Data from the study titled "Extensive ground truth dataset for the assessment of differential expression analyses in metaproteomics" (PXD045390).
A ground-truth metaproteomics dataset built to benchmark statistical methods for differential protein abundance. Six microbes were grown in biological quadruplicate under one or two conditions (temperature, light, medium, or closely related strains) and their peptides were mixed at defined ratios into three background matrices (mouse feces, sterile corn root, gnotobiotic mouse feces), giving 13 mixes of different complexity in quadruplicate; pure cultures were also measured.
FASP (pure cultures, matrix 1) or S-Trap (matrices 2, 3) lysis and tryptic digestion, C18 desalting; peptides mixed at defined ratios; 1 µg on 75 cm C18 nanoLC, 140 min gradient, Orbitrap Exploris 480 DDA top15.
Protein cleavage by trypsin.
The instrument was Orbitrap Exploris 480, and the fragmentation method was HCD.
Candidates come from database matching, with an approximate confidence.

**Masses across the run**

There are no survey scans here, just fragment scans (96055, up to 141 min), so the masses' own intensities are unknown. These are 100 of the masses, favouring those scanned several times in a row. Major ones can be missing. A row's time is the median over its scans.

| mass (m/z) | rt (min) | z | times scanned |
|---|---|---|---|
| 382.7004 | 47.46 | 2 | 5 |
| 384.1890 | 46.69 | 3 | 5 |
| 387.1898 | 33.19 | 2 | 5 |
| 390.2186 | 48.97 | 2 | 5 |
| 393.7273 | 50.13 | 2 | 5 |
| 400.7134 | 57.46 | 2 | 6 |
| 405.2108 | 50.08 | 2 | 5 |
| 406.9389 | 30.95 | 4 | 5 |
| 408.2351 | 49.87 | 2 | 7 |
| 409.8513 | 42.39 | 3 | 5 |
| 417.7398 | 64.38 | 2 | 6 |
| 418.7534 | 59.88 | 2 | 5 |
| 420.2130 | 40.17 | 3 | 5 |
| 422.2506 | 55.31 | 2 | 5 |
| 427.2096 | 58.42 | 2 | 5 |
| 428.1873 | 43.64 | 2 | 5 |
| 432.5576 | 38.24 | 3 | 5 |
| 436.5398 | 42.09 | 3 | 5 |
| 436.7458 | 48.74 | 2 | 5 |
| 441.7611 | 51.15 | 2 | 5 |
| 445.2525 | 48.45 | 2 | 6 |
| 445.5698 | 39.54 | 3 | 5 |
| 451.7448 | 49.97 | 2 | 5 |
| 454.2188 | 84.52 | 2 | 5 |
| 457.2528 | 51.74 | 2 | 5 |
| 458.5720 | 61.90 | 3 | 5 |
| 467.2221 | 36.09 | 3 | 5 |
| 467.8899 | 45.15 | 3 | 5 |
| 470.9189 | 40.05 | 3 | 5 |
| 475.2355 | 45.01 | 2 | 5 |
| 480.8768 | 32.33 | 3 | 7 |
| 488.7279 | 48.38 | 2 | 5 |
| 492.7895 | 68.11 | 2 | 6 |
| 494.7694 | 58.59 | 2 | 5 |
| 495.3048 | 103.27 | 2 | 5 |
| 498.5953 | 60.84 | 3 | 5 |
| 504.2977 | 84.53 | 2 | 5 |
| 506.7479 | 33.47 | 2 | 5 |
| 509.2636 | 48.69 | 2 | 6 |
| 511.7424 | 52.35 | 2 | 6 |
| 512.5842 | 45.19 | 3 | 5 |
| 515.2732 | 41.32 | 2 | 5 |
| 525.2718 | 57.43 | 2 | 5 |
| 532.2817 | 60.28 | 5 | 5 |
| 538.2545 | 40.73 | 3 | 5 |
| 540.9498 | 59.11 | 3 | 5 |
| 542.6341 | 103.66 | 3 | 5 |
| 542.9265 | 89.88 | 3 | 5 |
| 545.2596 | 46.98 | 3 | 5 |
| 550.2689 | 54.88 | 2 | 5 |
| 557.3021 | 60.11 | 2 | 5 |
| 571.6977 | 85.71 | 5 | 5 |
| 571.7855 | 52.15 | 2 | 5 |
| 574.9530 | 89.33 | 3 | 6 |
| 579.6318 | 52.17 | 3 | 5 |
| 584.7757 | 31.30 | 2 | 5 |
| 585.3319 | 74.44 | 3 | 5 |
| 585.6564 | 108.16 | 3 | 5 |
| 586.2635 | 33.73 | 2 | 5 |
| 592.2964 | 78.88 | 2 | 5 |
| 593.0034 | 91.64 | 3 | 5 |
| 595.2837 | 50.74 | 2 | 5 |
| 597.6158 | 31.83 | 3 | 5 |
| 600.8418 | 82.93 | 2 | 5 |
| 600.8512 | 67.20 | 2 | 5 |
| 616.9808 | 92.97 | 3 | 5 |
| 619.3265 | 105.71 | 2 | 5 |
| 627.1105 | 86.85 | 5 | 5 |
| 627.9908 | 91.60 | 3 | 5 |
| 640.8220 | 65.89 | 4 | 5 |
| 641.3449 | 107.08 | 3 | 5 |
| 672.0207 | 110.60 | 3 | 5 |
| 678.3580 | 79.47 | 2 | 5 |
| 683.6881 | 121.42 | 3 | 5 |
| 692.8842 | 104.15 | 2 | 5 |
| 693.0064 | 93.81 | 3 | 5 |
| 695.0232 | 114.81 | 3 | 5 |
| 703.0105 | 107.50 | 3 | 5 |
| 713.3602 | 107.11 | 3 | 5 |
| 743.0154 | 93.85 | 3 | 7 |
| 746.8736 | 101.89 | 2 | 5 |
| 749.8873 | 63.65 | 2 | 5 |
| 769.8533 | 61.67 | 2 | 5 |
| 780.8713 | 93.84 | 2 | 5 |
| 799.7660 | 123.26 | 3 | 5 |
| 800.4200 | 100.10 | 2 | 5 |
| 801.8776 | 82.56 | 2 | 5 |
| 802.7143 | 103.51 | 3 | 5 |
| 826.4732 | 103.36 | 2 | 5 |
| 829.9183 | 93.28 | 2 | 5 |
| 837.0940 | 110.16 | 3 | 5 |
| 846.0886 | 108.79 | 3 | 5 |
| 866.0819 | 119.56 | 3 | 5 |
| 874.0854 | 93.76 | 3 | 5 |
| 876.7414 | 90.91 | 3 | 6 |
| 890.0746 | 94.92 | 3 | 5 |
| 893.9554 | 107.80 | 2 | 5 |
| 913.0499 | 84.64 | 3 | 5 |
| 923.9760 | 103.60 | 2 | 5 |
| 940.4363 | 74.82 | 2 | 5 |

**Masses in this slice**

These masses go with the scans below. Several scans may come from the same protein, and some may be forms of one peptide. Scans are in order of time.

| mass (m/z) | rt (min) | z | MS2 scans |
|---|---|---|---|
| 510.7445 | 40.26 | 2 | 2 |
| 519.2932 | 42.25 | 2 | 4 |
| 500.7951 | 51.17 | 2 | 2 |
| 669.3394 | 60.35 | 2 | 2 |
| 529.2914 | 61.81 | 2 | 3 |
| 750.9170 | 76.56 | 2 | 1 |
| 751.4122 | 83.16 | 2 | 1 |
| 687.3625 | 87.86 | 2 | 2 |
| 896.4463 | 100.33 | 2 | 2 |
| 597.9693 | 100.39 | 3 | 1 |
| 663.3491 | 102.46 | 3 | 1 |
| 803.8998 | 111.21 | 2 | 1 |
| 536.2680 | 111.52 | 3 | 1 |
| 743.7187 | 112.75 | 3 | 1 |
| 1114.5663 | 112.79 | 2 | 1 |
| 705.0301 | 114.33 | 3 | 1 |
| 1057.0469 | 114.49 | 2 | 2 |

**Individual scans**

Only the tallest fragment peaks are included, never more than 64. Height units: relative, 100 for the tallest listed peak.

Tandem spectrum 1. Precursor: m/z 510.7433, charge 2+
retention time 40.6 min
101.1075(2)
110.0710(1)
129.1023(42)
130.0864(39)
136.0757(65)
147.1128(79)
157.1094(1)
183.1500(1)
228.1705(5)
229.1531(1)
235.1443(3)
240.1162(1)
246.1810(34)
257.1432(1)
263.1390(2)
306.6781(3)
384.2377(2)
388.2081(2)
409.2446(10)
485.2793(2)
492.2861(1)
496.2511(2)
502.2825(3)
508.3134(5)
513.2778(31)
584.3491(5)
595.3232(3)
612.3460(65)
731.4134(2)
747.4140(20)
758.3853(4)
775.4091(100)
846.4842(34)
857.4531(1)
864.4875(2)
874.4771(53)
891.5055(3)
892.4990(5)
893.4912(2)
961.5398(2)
Annotation: none made
Peptide candidates: no confident match
Part of the spectrum fits: RLNEVYVK [z=2] - 147.1128 = y1+; 246.1810 = y2+; 384.2377 = b3+; 409.2446 = y3+; 508.3134 = y4+; 513.2778 = b4+; 612.3460 = b5+; 775.4091 = b6+; 864.4875 = y7+; 874.4771 = b7+

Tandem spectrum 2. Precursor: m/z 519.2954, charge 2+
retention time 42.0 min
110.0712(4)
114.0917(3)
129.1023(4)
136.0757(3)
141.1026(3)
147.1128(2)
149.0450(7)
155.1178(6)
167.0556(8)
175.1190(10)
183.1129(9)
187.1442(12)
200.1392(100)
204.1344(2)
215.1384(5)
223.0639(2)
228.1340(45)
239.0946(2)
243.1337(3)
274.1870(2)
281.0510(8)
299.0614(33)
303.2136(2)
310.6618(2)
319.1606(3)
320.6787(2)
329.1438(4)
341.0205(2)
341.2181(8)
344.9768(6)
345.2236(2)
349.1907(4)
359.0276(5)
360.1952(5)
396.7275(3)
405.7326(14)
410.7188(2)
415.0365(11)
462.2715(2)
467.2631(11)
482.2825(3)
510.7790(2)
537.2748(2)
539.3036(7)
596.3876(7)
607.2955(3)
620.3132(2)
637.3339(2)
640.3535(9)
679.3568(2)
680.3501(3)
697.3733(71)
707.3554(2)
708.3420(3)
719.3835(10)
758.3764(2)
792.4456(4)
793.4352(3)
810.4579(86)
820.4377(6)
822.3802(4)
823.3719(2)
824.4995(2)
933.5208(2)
Annotation: 110.0712 = imm H; 175.1190 = y1+; 200.1392 = a2+; 228.1340 = b2+; 274.1870 = y2+; 320.6787 = y6++; 341.2181 = b3+; 345.2236 = y3+; 349.1907 = y7++; 396.7275 = y8-H2O++; 405.7326 = y8++; 462.2715 = y9++; 482.2825 = y4+; 510.7790 = precursor-NH3++; 539.3036 = y5+; 640.3535 = y6+; 679.3568 = y7-H2O+; 680.3501 = y7-NH3+; 697.3733 = y7+; 792.4456 = y8-H2O+; 793.4352 = y8-NH3+; 810.4579 = y8+
Peptide candidates:
1. NILGTGHAVR, 0.99
Protein: Deoxyribose-phosphate aldolase (deoC1, Q1MMW1, Rhizobium johnstonii)

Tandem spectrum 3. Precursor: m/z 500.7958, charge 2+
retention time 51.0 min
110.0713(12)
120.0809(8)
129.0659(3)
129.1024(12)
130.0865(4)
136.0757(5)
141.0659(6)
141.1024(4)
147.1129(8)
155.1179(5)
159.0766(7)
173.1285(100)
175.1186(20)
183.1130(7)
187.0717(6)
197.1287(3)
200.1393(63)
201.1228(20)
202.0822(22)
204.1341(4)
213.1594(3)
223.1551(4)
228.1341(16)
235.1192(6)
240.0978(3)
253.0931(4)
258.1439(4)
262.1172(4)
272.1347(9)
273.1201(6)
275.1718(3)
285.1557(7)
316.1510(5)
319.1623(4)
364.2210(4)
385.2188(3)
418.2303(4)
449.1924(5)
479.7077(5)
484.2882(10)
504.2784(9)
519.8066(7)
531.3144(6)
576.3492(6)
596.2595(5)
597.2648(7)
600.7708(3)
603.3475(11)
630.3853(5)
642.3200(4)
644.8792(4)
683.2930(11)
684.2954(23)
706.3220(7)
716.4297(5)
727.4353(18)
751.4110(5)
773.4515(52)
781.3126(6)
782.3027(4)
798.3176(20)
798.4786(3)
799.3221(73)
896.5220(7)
Annotation: 129.1024 = y1-H2O+; 130.0865 = y1-NH3+; 147.1129 = y1+; 200.1393 = a2+; 228.1341 = b2+; 258.1439 = y2-NH3+; 275.1718 = y2+; 285.1557 = b3+; 385.2188 = y3-H2O+; 504.2784 = y4+; 603.3475 = y5+; 716.4297 = y6+; 773.4515 = y7+
Peptide candidates:
1. NIGLVTQQK, 0.90
Protein: Biopolymer transport protein (exbD, Q1MC70, Rhizobium johnstonii)
Likely also present: SNAPVLVDGK [z=2] - 202.0822 = b2+; 204.1341 = y2+; 273.1201 = b3+; 319.1623 = y3+; 418.2303 = y4+; 531.3144 = y5+; 630.3853 = y6+; 727.4353 = y7+

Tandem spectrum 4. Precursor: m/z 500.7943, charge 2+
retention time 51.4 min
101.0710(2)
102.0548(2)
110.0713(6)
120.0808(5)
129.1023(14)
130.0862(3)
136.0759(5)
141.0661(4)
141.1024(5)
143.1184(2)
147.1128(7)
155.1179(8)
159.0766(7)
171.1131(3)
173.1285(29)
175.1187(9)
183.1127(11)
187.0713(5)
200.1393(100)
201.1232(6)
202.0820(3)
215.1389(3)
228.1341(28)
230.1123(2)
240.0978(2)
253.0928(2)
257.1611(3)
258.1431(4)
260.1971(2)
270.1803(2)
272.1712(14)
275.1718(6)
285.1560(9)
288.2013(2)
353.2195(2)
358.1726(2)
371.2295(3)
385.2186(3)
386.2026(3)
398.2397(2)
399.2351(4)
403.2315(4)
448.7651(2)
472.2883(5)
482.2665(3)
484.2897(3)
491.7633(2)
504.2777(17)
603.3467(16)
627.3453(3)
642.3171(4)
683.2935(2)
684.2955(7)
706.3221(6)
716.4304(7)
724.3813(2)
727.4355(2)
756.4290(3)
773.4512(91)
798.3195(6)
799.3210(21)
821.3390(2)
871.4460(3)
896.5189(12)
The same precursor as scan 3 and at about the same time. Shared peaks include that scan's b2+, b3+, y1+, y2+, y4+, y5+, y6+ and y7+.
Annotation: 101.0710 = imm Q; 129.1023 = y1-H2O+; 130.0862 = y1-NH3+; 143.1184 = internal IG-CO; 147.1128 = y1+; 171.1131 = internal IG; 173.1285 = internal VT-CO; 183.1127 = internal VT-H2O; 200.1393 = a2+; 201.1232 = internal VT; 228.1341 = b2+; 230.1123 = internal TQ; 257.1611 = a3+; 258.1431 = y2-NH3+; 270.1803 = internal GLV; 275.1718 = y2+; 285.1560 = b3+; 358.1726 = internal TQQ; 371.2295 = internal GLVT; 385.2186 = y3-H2O+; 386.2026 = y3-NH3+; 398.2397 = b4+; 403.2315 = y3+; 504.2777 = y4+; 603.3467 = y5+; 716.4304 = y6+; 756.4290 = y7-NH3+; 773.4512 = y7+
Peptide candidates:
1. NIGLVTQQK, 0.99
Protein: Biopolymer transport protein (exbD, Q1MC70, Rhizobium johnstonii)

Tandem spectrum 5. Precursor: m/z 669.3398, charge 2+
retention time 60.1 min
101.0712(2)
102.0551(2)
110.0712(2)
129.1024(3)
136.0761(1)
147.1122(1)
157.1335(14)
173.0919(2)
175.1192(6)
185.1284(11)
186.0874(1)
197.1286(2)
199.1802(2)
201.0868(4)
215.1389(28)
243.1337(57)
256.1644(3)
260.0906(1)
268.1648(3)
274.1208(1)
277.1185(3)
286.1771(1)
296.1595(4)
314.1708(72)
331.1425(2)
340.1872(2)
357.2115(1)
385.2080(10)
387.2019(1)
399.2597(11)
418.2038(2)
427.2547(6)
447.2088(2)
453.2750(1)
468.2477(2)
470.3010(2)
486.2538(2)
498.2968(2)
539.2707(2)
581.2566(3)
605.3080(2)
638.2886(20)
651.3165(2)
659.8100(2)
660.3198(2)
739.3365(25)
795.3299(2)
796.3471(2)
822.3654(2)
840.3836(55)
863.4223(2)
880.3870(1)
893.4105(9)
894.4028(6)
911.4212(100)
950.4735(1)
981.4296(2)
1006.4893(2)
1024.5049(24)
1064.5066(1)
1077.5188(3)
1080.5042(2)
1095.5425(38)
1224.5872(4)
Annotation: 102.0551 = imm E; 136.0761 = imm Y; 157.1335 = internal AI-CO; 173.0919 = internal AT; 175.1192 = y1+; 185.1284 = internal AI; 201.0868 = internal EA; 215.1389 = a2+; 243.1337 = b2+; 256.1644 = internal AIA; 286.1771 = a3+; 296.1595 = b3-H2O+; 314.1708 = b3+; 357.2115 = internal AIAT; 385.2080 = internal EAIA; 399.2597 = a4+; 418.2038 = y3+; 427.2547 = b4+; 447.2088 = y8-H2O++; 498.2968 = b5+; 539.2707 = y10-H2O++; 638.2886 = y5+; 739.3365 = y6+; 822.3654 = y7-H2O+; 840.3836 = y7+; 893.4105 = y8-H2O+; 894.4028 = y8-NH3+; 911.4212 = y8+; 1006.4893 = y9-H2O+; 1024.5049 = y9+; 1095.5425 = y10+; 1224.5872 = y11+
Peptide candidates:
1. LEAIATTGYNER, 0.99
Protein: Biopolymer transport protein (exbD, Q1MC70, Rhizobium johnstonii)

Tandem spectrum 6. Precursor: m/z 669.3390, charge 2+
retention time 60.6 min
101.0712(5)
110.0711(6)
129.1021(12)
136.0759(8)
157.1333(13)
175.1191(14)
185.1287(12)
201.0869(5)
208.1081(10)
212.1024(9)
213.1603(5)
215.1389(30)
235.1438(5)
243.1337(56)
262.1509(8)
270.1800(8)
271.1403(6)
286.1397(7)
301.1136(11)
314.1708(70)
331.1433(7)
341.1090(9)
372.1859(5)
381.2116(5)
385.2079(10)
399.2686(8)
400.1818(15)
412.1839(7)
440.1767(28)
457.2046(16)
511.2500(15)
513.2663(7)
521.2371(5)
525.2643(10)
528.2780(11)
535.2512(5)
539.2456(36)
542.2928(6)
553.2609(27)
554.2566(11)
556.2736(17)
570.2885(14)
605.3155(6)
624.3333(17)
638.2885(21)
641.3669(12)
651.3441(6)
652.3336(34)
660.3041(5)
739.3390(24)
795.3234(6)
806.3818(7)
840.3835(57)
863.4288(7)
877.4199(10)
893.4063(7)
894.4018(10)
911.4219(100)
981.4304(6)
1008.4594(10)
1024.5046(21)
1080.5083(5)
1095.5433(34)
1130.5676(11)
The same precursor as scan 5 and at about the same time. Shared peaks include that scan's b3+, y1+, y5+, y6+, y7+, y8+, y9+ and y10+.
Annotation: 136.0759 = imm Y; 157.1333 = internal AI-CO; 175.1191 = y1+; 185.1287 = internal AI; 201.0869 = internal EA; 215.1389 = a2+; 243.1337 = b2+; 314.1708 = b3+; 385.2079 = internal EAIA; 412.1839 = y7-NH3++; 638.2885 = y5+; 739.3390 = y6+; 840.3835 = y7+; 893.4063 = y8-H2O+; 894.4018 = y8-NH3+; 911.4219 = y8+; 1024.5046 = y9+; 1095.5433 = y10+
Peptide candidates:
1. LEAIATTGYNER, 0.99
Protein: Biopolymer transport protein (exbD, Q1MC70, Rhizobium johnstonii)
Likely also present: ASAVMAEC[+57.0215]SALAR [z=2] - 660.3041 = b7+; 806.3818 = y7+; 877.4199 = y8+; 1008.4594 = y9+

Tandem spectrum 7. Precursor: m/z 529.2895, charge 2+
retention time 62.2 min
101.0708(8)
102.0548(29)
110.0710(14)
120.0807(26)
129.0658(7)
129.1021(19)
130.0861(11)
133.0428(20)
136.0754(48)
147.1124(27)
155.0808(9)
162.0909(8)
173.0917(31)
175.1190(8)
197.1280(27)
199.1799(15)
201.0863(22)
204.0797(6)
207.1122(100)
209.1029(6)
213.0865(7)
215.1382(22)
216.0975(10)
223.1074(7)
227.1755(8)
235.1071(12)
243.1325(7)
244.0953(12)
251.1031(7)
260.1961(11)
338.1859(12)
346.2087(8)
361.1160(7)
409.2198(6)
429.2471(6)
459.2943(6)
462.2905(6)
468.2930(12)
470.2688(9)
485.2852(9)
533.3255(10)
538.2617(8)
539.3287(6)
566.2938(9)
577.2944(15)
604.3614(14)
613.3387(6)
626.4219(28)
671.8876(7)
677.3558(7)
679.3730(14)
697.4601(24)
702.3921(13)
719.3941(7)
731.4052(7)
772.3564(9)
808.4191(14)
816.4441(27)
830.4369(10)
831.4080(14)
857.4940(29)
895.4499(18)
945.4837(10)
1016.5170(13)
Annotation: 102.0548 = imm E; 129.1021 = y1-H2O+; 130.0861 = y1-NH3+; 133.0428 = imm C(cam); 147.1124 = y1+; 173.0917 = a2+; 201.0863 = b2+; 260.1961 = y2+; 361.1160 = b3+; 429.2471 = y8++; 626.4219 = y6+; 697.4601 = y7+; 857.4940 = y8+
Peptide candidates:
1. AEC[+57.0215]AGPVLLK, 0.99
Protein: Deoxyribose-phosphate aldolase (deoC1, Q1MMW1, Rhizobium johnstonii)
Likely also present: YSELEVYR [z=2] - 175.1190 = y1+; 251.1031 = b2+; 566.2938 = y4+; 679.3730 = y5+; 808.4191 = y6+; 895.4499 = y7+

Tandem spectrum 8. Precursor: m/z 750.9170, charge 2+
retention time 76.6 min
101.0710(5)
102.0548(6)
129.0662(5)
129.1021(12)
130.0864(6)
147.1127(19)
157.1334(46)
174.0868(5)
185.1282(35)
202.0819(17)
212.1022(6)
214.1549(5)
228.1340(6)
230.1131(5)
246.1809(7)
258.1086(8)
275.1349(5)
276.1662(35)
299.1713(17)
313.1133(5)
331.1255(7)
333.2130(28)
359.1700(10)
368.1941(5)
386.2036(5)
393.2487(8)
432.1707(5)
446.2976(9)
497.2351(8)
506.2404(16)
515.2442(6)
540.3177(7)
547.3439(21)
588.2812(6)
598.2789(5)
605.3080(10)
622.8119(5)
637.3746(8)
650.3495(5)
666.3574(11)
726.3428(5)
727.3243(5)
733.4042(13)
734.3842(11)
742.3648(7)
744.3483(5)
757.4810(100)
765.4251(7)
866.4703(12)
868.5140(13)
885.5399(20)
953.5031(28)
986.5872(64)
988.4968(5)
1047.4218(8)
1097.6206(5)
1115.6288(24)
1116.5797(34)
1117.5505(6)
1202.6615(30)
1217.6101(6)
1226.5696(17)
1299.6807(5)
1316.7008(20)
Annotation: 101.0710 = imm Q; 102.0548 = imm E; 129.1021 = y1-H2O+; 130.0864 = y1-NH3+; 147.1127 = y1+; 157.1334 = a2+; 174.0868 = internal NS-CO; 185.1282 = b2+; 202.0819 = internal NS; 212.1022 = internal TQ-H2O; 228.1340 = internal LN; 230.1131 = internal TQ; 246.1809 = y2+; 299.1713 = b3+; 313.1133 = internal NSE-H2O; 331.1255 = internal NSE; 333.2130 = y3+; 368.1941 = b4-H2O+; 386.2036 = b4+; 432.1707 = internal NSET; 446.2976 = y4+; 497.2351 = b5-H2O+; 515.2442 = b5+; 547.3439 = y5+; 598.2789 = b6-H2O+; 726.3428 = b7-H2O+; 727.3243 = b7-NH3+; 744.3483 = b7+; 757.4810 = y7+; 868.5140 = y8-NH3+; 885.5399 = y8+; 986.5872 = y9+; 1097.6206 = y10-H2O+; 1115.6288 = y10+; 1202.6615 = y11+; 1299.6807 = y12-NH3+; 1316.7008 = y12+
Peptide candidates:
1. ALNSETQPITISVK, 0.99
Protein: Biopolymer transport protein (exbD, Q1MC70, Rhizobium johnstonii)

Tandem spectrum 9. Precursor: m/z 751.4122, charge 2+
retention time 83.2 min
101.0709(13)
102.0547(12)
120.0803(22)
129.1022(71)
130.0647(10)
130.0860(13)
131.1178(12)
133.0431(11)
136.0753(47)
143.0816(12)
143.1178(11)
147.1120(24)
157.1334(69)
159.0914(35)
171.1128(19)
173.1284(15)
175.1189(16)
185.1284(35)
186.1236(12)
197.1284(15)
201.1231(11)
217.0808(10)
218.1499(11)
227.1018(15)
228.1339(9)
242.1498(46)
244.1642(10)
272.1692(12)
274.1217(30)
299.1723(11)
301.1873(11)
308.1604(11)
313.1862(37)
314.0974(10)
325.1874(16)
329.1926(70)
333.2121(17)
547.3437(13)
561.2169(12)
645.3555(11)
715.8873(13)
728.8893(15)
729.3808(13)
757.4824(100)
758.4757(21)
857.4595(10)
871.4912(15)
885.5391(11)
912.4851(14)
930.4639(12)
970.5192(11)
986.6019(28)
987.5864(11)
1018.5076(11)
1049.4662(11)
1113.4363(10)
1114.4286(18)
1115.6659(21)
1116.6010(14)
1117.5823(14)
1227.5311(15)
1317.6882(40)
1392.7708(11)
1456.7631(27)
Against scan 8, this peptide measures about 0.99 Da heavier. The peaks in common include that scan's b2+, y1+, y3+, y5+, y7+ and y8+. Moved by the same mass: scan 8's y12+ to 1317.6882.
Annotation: 101.0709 = imm Q; 102.0547 = imm E; 129.1022 = y1-H2O+; 130.0860 = y1-NH3+; 147.1120 = y1+; 157.1334 = a2+; 185.1284 = b2+; 333.2121 = y3+; 547.3437 = y5+; 715.8873 = y13++; 757.4824 = y7+; 885.5391 = y8+; 1317.6882 = y12+
Peptide candidates:
1. ALN[+0.9840]SETQPITISVK, 0.80
2. ALNSETQ[+0.9840]PITISVK, 0.05
The doubt is over which residue is modified.
Protein: Biopolymer transport protein (exbD, Q1MC70, Rhizobium johnstonii)

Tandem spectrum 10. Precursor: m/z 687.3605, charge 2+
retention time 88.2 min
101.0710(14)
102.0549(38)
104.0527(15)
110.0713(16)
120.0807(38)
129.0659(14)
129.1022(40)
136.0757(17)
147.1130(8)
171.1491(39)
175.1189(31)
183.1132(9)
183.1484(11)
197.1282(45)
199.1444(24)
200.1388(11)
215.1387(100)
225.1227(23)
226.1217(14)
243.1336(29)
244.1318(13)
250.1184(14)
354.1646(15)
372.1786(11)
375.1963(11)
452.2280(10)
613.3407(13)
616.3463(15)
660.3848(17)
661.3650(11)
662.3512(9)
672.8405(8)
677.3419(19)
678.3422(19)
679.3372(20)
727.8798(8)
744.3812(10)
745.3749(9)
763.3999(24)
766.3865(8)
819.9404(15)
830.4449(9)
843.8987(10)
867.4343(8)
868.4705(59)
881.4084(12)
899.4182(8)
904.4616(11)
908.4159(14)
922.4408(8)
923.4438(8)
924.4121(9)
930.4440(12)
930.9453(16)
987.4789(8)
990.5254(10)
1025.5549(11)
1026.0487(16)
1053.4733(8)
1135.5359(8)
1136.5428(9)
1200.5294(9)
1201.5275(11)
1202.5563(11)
Annotation: none made
Peptide candidates: no reliable match

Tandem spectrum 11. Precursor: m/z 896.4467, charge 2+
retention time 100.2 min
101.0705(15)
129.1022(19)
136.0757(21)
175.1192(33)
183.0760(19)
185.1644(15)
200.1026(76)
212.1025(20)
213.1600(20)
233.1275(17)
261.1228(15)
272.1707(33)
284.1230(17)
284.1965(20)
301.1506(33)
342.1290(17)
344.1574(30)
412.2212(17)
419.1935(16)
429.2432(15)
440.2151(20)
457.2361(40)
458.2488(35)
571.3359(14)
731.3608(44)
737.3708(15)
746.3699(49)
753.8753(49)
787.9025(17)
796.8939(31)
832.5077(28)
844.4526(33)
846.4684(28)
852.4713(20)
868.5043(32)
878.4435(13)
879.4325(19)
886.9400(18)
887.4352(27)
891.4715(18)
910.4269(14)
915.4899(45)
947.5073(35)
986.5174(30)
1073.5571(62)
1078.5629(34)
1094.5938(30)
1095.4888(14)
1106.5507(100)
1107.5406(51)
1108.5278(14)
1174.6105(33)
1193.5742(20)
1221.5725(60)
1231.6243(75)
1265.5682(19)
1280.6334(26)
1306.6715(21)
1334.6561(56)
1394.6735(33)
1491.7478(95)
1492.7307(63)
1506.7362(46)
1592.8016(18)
Annotation: 101.0705 = imm Q; 136.0757 = imm Y; 175.1192 = y1+; 183.0760 = b2-NH3+; 200.1026 = b2+; 233.1275 = internal PY-CO; 261.1228 = internal PY; 272.1707 = y2+; 284.1230 = b3-NH3+; 301.1506 = b3+; 419.1935 = internal TPYG; 458.2488 = y3+; 571.3359 = y4+; 731.3608 = y5+; 737.3708 = y13-H2O++; 746.3699 = y13++; 787.9025 = y14-H2O++; 796.8939 = y14++; 844.4526 = y6+; 887.4352 = precursor-H2O++; 915.4899 = y7+; 986.5174 = y8+; 1073.5571 = y9+; 1174.6105 = y10+; 1221.5725 = b12+; 1231.6243 = y11+; 1334.6561 = b13+; 1394.6735 = y12+; 1491.7478 = y13+; 1592.8016 = y14+
Peptide candidates:
1. AQTPYGTSAAIC[+57.0215]IWPR, 0.99
Protein: Deoxyribose-phosphate aldolase (deoC1, Q1MMW1, Rhizobium johnstonii)

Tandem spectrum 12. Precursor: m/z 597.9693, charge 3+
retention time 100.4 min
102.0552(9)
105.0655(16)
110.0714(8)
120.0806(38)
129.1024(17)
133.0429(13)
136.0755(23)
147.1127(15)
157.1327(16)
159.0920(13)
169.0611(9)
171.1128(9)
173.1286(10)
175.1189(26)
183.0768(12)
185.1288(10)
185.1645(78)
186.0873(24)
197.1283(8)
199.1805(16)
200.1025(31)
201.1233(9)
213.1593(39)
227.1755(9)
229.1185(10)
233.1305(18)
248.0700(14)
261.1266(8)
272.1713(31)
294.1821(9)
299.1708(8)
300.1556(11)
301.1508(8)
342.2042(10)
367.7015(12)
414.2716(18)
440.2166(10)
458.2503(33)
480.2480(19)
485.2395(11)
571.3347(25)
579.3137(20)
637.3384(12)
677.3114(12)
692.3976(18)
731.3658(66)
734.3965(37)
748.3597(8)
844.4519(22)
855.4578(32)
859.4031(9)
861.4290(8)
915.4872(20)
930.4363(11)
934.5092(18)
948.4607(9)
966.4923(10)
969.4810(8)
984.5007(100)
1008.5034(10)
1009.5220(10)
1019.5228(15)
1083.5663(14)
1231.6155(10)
Same neutral mass as scan 11, in a different charge state and at about the same time. Recurring here: that scan's y1+, y2+, y3+, y4+, y5+, y6+, y7+ and y11+.
Annotation: 133.0429 = imm C(cam); 136.0755 = imm Y; 159.0920 = imm W; 175.1189 = y1+; 183.0768 = b2-NH3+; 200.1025 = b2+; 272.1713 = y2+; 301.1508 = b3+; 458.2503 = y3+; 571.3347 = y4+; 731.3658 = y5+; 844.4519 = y6+; 915.4872 = y7+; 930.4363 = b10-H2O+; 1231.6155 = y11+
Peptide candidates:
1. AQTPYGTSAAIC[+57.0215]IWPR, 0.99
Protein: Deoxyribose-phosphate aldolase (deoC1, Q1MMW1, Rhizobium johnstonii)
Likely also present: LVEYLVGEFK [z=2] - 147.1127 = y1+; 213.1593 = b2+; 294.1821 = y2+; 342.2042 = b3+; 480.2480 = y4+; 579.3137 = y5+; 692.3976 = y6+; 855.4578 = y7+; 984.5007 = y8+; 1083.5663 = y9+

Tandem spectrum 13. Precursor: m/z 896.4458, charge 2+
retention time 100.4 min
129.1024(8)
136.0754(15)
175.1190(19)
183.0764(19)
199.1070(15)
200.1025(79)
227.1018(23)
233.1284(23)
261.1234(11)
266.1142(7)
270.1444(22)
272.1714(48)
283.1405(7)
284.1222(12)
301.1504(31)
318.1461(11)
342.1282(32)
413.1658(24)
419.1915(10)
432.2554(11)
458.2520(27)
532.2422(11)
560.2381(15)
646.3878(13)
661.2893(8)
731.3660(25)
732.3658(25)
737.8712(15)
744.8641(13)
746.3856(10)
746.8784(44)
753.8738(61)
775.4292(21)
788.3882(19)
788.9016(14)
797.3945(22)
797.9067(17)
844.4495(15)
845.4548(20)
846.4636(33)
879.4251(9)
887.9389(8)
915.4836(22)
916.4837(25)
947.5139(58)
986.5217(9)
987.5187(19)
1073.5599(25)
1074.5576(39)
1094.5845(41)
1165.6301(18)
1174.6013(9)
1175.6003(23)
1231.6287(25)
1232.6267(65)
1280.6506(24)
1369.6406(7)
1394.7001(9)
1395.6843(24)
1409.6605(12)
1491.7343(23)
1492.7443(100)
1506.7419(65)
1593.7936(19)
The same precursor as scan 11 and at about the same time. The peaks in common include that scan's y6+, y7+, y8+, y9+, y10+, y11+, y12+ and y13+.
Annotation: 136.0754 = imm Y; 175.1190 = y1+; 183.0764 = b2-NH3+; 200.1025 = b2+; 272.1714 = y2+; 283.1405 = b3-H2O+; 284.1222 = b3-NH3+; 301.1504 = b3+; 318.1461 = internal PYG; 419.1915 = internal TPYG; 458.2520 = y3+; 731.3660 = y5+; 788.3882 = y14-NH3++; 844.4495 = y6+; 887.9389 = precursor-NH3++; 915.4836 = y7+; 916.4837 = y7+ isotope; 986.5217 = y8+; 1073.5599 = y9+; 1174.6013 = y10+; 1231.6287 = y11+; 1394.7001 = y12+; 1491.7343 = y13+
Peptide candidates:
1. AQTPYGTSAAIC[+57.0215]IWPR, 0.99
Protein: Deoxyribose-phosphate aldolase (deoC1, Q1MMW1, Rhizobium johnstonii)

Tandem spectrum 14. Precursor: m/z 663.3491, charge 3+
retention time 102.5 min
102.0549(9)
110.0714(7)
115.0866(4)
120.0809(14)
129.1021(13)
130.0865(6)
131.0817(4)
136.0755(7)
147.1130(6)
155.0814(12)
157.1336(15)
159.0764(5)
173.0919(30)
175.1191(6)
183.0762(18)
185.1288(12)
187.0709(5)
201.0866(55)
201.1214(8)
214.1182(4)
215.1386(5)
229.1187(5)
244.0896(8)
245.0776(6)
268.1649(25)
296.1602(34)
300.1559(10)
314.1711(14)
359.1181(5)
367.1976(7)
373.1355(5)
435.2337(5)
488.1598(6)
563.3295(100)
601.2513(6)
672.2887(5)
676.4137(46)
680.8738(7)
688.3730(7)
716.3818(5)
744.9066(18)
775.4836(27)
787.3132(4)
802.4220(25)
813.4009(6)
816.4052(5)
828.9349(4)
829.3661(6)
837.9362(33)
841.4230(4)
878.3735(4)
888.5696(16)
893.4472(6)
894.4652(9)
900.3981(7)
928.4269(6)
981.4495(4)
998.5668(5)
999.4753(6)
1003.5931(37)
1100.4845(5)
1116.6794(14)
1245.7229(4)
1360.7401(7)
Annotation: 102.0549 = a1+; 129.1021 = y1-H2O+; 130.0865 = y1-NH3+; 136.0755 = imm Y; 147.1130 = y1+; 157.1336 = internal AI-CO; 159.0764 = internal AD-CO; 173.0919 = a2+; 183.0762 = b2-H2O+; 185.1288 = internal AI; 187.0709 = internal AD; 201.0866 = b2+; 201.1214 = internal ID-CO; 229.1187 = internal ID; 245.0776 = internal DE; 296.1602 = b3-H2O+; 300.1559 = internal IAD; 314.1711 = b3+; 359.1181 = internal DGAD; 367.1976 = b4-H2O+; 373.1355 = internal GADE; 563.3295 = y4+; 676.4137 = y5+; 680.8738 = y11++; 744.9066 = y13++; 775.4836 = y6+; 802.4220 = y14++; 828.9349 = y15-H2O++; 837.9362 = y15++; 888.5696 = y7+; 1003.5931 = y8+; 1100.4845 = b11+; 1116.6794 = y9+; 1245.7229 = y10+; 1360.7401 = y11+
Peptide candidates:
1. EAIADGADEIDLVIPYRK, 0.99
Protein: Deoxyribose-phosphate aldolase (deoC1, Q1MMW1, Rhizobium johnstonii)

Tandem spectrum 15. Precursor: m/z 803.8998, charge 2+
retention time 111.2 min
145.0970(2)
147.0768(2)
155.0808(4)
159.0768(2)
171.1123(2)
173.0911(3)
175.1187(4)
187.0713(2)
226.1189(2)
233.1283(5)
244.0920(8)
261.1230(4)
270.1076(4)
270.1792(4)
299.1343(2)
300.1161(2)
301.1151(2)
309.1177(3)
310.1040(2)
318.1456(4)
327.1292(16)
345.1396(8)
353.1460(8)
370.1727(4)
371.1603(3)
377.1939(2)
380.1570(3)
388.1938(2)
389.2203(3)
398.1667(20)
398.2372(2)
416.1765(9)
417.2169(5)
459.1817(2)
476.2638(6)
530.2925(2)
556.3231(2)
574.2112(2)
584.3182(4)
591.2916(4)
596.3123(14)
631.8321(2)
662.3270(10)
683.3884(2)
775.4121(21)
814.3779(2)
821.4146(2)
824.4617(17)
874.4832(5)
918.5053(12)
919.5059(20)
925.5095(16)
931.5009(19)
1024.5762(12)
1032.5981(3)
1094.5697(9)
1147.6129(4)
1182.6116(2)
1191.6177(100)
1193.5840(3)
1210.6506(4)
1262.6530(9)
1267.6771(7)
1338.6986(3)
Annotation: 145.0970 = internal AT-CO; 155.0808 = internal AT-H2O; 159.0768 = internal DA-CO; 173.0911 = internal AT; 175.1187 = y1+; 187.0713 = internal DA; 233.1283 = internal PY-CO; 244.0920 = b3+; 261.1230 = internal PY; 318.1456 = internal PYG; 327.1292 = b4-H2O+; 345.1396 = b4+; 377.1939 = y3+; 398.1667 = b5-H2O+; 416.1765 = b5+; 476.2638 = y4+; 530.2925 = internal PYGVI; 591.2916 = y5+; 596.3123 = y11++; 631.8321 = y12++; 662.3270 = y6+; 775.4121 = y7+; 814.3779 = b9-H2O+; 874.4832 = y8+; 931.5009 = y9+; 1094.5697 = y10+; 1191.6177 = y11+; 1262.6530 = y12+
Peptide candidates:
1. GDATAPYGVIADVMAR, 0.99
Protein: Biopolymer transport protein (exbD, Q1MC70, Rhizobium johnstonii)
Likely also present: GLVAGWVTPPEVAVGR [z=2] - 171.1123 = b2+; 270.1792 = b3+; 398.2372 = b5+; 584.3182 = b6+; 683.3884 = b7+; 824.4617 = y8+; 925.5095 = y9+; 1024.5762 = y10+; 1210.6506 = y11+; 1267.6771 = y12+

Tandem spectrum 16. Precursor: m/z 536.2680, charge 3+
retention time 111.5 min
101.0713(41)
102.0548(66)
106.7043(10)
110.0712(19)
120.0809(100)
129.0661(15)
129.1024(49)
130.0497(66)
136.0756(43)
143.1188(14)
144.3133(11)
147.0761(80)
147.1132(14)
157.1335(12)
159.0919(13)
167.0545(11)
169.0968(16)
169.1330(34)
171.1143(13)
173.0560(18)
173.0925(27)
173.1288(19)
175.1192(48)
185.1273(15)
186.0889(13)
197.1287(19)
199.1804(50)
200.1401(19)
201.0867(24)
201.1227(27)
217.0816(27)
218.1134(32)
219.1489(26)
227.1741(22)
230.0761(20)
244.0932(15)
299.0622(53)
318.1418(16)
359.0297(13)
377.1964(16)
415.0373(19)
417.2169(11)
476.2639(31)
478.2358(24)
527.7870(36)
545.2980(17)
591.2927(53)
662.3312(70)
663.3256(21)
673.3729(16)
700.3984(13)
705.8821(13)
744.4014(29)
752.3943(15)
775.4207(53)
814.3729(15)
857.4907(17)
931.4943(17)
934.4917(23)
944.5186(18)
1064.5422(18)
The same neutral mass as scan 15, at another charge and at about the same time. Shared peaks include scan 15's b3+, y1+, y3+, y4+, y5+, y6+, y7+ and y9+.
Annotation: 136.0756 = imm Y; 173.0560 = b2+; 175.1192 = y1+; 244.0932 = b3+; 377.1964 = y3+; 417.2169 = internal PYGV; 476.2639 = y4+; 591.2927 = y5+; 662.3312 = y6+; 775.4207 = y7+; 814.3729 = b9-H2O+; 931.4943 = y9+
Peptide candidates:
1. GDATAPYGVIADVMAR, 0.99
Protein: Biopolymer transport protein (exbD, Q1MC70, Rhizobium johnstonii)

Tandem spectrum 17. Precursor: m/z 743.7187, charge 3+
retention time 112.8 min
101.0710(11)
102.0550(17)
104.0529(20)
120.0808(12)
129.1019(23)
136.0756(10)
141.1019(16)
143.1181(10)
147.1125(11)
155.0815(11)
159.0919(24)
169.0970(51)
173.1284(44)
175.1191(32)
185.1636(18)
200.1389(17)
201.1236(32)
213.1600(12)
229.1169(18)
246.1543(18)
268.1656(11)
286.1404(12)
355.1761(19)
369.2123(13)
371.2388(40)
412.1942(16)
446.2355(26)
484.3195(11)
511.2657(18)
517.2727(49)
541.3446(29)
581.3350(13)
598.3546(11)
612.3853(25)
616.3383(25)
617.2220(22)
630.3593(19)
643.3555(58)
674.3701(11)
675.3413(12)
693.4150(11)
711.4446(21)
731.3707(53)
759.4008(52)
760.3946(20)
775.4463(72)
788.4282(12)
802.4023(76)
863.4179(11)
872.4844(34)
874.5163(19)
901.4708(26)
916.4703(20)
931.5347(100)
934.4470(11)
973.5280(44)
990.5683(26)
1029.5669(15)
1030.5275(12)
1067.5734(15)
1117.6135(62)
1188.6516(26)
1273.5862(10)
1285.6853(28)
Annotation: 102.0550 = imm E; 104.0529 = imm M; 175.1191 = y1+; 246.1543 = y2+; 268.1656 = b3-H2O+; 286.1404 = internal VAD; 446.2355 = y4+; 484.3195 = b5+; 517.2727 = y5+; 581.3350 = b6-NH3+; 598.3546 = b6+; 616.3383 = y6+; 617.2220 = internal PSGDME; 711.4446 = b7+; 731.3707 = y7+; 802.4023 = y8+; 901.4708 = y9+; 1030.5275 = y10+; 1067.5734 = b11+
Peptide candidates:
1. IATVVNLPSGDMEVADVAAEAR isolated at M+1, 0.99
Protein: Deoxyribose-phosphate aldolase (deoC1, Q1MMW1, Rhizobium johnstonii)

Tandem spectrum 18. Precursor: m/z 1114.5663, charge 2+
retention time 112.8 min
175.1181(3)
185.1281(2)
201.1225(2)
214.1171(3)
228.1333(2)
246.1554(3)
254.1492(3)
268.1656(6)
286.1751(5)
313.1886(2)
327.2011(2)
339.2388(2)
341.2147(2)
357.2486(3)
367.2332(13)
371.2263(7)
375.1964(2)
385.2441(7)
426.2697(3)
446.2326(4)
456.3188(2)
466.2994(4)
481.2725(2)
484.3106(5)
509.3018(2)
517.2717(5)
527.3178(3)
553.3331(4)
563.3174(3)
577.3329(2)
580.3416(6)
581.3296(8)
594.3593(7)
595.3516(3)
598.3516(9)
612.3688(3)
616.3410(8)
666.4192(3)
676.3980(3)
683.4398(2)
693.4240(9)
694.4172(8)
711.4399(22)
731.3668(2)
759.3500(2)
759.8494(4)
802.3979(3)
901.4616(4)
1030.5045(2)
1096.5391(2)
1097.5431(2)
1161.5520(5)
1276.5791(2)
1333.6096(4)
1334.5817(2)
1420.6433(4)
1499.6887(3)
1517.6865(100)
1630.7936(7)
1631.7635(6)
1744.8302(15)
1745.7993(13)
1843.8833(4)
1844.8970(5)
Annotation: 175.1181 = y1+; 185.1281 = b2+; 201.1225 = internal TV; 214.1171 = internal VN; 228.1333 = internal NL; 246.1554 = y2+; 268.1656 = b3-H2O+; 286.1751 = b3+; 313.1886 = internal VVN; 327.2011 = internal VNL; 357.2486 = a4+; 367.2332 = b4-H2O+; 371.2263 = internal ATVV; 375.1964 = y3+; 385.2441 = b4+; 426.2697 = internal VVNL; 446.2326 = y4+; 456.3188 = a5+; 466.2994 = b5-H2O+; 484.3106 = b5+; 517.2717 = y5+; 580.3416 = b6-H2O+; 581.3296 = b6-NH3+; 598.3516 = b6+; 616.3410 = y6+; 683.4398 = a7+; 693.4240 = b7-H2O+; 694.4172 = b7-NH3+; 711.4399 = b7+; 731.3668 = y7+; 759.3500 = y15++; 759.8494 = y15++ isotope; 802.3979 = y8+; 901.4616 = y9+; 1030.5045 = y10+; 1161.5520 = y11+; 1276.5791 = y12+; 1333.6096 = y13+; 1420.6433 = y14+; 1499.6887 = y15-H2O+; 1517.6865 = y15+; 1630.7936 = y16+; 1744.8302 = y17+; 1843.8833 = y18+; 1844.8970 = y18+ isotope
Peptide candidates:
1. IATVVNLPSGDMEVADVAAEAR, 0.99
Protein: Deoxyribose-phosphate aldolase (deoC1, Q1MMW1, Rhizobium johnstonii)

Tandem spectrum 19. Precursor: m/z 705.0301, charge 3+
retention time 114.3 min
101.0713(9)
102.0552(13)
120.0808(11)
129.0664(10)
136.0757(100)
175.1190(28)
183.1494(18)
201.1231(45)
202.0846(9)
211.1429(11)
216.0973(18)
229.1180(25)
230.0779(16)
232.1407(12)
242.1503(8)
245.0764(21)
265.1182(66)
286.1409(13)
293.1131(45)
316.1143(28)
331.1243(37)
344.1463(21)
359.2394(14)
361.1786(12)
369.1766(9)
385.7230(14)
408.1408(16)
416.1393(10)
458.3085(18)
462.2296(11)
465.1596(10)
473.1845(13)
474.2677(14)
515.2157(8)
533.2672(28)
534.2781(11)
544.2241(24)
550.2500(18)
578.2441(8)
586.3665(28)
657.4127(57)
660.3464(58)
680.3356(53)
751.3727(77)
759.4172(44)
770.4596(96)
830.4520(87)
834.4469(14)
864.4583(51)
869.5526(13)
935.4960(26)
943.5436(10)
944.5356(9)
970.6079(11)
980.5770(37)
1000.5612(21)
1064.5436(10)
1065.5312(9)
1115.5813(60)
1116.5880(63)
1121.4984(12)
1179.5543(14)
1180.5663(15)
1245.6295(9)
Annotation: 101.0713 = imm Q; 102.0552 = imm E; 120.0808 = imm F; 201.1231 = y2-NH3+; 202.0846 = a2+; 230.0779 = b2+; 385.7230 = y8++; 416.1393 = b4+; 515.2157 = b5+; 980.5770 = y10+
Peptide candidates:
1. NDGEVFLQETPIPAAEIAAK, 0.90
Protein: Biopolymer transport protein (exbD, Q1MC70, Rhizobium johnstonii)
Likely also present: DLDEALAFATEGR [z=2] - 175.1190 = y1+; 229.1180 = b2+; 232.1407 = y2+; 344.1463 = b3+; 462.2296 = y4+; 473.1845 = b4+; 533.2672 = y5+; 544.2241 = b5+; 680.3356 = y6+; 751.3727 = y7+; 864.4583 = y8+; 935.4960 = y9+; 1064.5436 = y10+

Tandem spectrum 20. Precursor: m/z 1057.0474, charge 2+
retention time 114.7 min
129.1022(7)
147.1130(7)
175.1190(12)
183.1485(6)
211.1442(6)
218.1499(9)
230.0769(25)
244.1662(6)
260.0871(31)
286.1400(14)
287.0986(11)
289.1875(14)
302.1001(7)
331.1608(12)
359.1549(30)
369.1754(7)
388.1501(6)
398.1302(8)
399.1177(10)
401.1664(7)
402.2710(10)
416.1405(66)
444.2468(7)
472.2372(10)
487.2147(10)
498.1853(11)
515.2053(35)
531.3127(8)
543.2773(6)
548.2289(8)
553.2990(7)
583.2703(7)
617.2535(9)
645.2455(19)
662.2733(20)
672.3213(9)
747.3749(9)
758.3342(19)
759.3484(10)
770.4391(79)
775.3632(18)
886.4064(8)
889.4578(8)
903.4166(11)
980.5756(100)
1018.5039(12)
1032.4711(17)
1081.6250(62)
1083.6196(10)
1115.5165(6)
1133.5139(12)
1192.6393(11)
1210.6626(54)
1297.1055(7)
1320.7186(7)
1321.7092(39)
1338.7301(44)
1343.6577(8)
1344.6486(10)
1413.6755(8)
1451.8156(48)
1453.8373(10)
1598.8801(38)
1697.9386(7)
The same neutral mass as scan 19, in a different charge state and at about the same time. The peaks in common include scan 19's b2+, b4+, b5+ and y10+.
Annotation: 129.1022 = y1-H2O+; 147.1130 = y1+; 183.1485 = internal PI-CO; 211.1442 = internal PI; 218.1499 = y2+; 230.0769 = b2+; 286.1400 = internal GEV; 287.0986 = b3+; 289.1875 = y3+; 302.1001 = internal DGE; 359.1549 = internal QET; 369.1754 = internal PAAE; 398.1302 = b4-H2O+; 399.1177 = b4-NH3+; 401.1664 = internal DGEV; 402.2710 = y4+; 416.1405 = b4+; 472.2372 = internal LQET; 487.2147 = a5+; 498.1853 = b5-NH3+; 515.2053 = b5+; 531.3127 = y5+; 553.2990 = internal PAAEIA; 645.2455 = b6-NH3+; 662.2733 = b6+; 758.3342 = b7-NH3+; 770.4391 = y8+; 775.3632 = b7+; 903.4166 = b8+; 980.5756 = y10+; 1032.4711 = b9+; 1081.6250 = y11+; 1133.5139 = b10+; 1210.6626 = y12+; 1320.7186 = y13-H2O+; 1321.7092 = y13-NH3+; 1338.7301 = y13+; 1343.6577 = b12+; 1451.8156 = y14+; 1598.8801 = y15+; 1697.9386 = y16+
Peptide candidates:
1. NDGEVFLQETPIPAAEIAAK, 0.99
Protein: Biopolymer transport protein (exbD, Q1MC70, Rhizobium johnstonii)

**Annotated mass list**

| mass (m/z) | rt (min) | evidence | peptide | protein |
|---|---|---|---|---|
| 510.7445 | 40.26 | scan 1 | not assigned | - |
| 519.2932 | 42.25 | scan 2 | NILGTGHAVR | deoC1 |
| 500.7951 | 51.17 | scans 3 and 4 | NIGLVTQQK | exbD |
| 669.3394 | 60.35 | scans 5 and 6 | LEAIATTGYNER | exbD |
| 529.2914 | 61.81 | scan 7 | AEC[+57.0215]AGPVLLK | deoC1 |
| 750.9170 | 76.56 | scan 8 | ALNSETQPITISVK | exbD |
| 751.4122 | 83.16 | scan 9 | ALN[+0.9840]SETQPITISVK (site uncertain) | exbD |
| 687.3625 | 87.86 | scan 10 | not assigned | - |
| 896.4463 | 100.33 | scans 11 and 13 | AQTPYGTSAAIC[+57.0215]IWPR | deoC1 |
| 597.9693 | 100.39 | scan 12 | AQTPYGTSAAIC[+57.0215]IWPR | deoC1 |
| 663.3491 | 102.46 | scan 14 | EAIADGADEIDLVIPYRK | deoC1 |
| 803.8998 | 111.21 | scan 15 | GDATAPYGVIADVMAR | exbD |
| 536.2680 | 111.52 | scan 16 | GDATAPYGVIADVMAR | exbD |
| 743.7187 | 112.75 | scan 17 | IATVVNLPSGDMEVADVAAEAR isolated at M+1 | deoC1 |
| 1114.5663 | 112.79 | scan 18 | IATVVNLPSGDMEVADVAAEAR | deoC1 |
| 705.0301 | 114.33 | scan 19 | NDGEVFLQETPIPAAEIAAK | exbD |
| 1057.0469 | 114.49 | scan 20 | NDGEVFLQETPIPAAEIAAK | exbD |

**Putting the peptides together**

- Scans 2, 7, 11, 12, 13, 14, 17 and 18: 5 peptides of Deoxyribose-phosphate aldolase (deoC1, Q1MMW1, Rhizobium johnstonii). These scans cover residues 38-53, 60-109 and 127-136 of its 258 residues.
- Scans 3, 4, 5, 6, 8, 9, 15, 16, 19 and 20: 5 peptides of Biopolymer transport protein (exbD, Q1MC70, Rhizobium johnstonii). These scans cover residues 67-112, 117-132 and 140-148 of its 151 residues.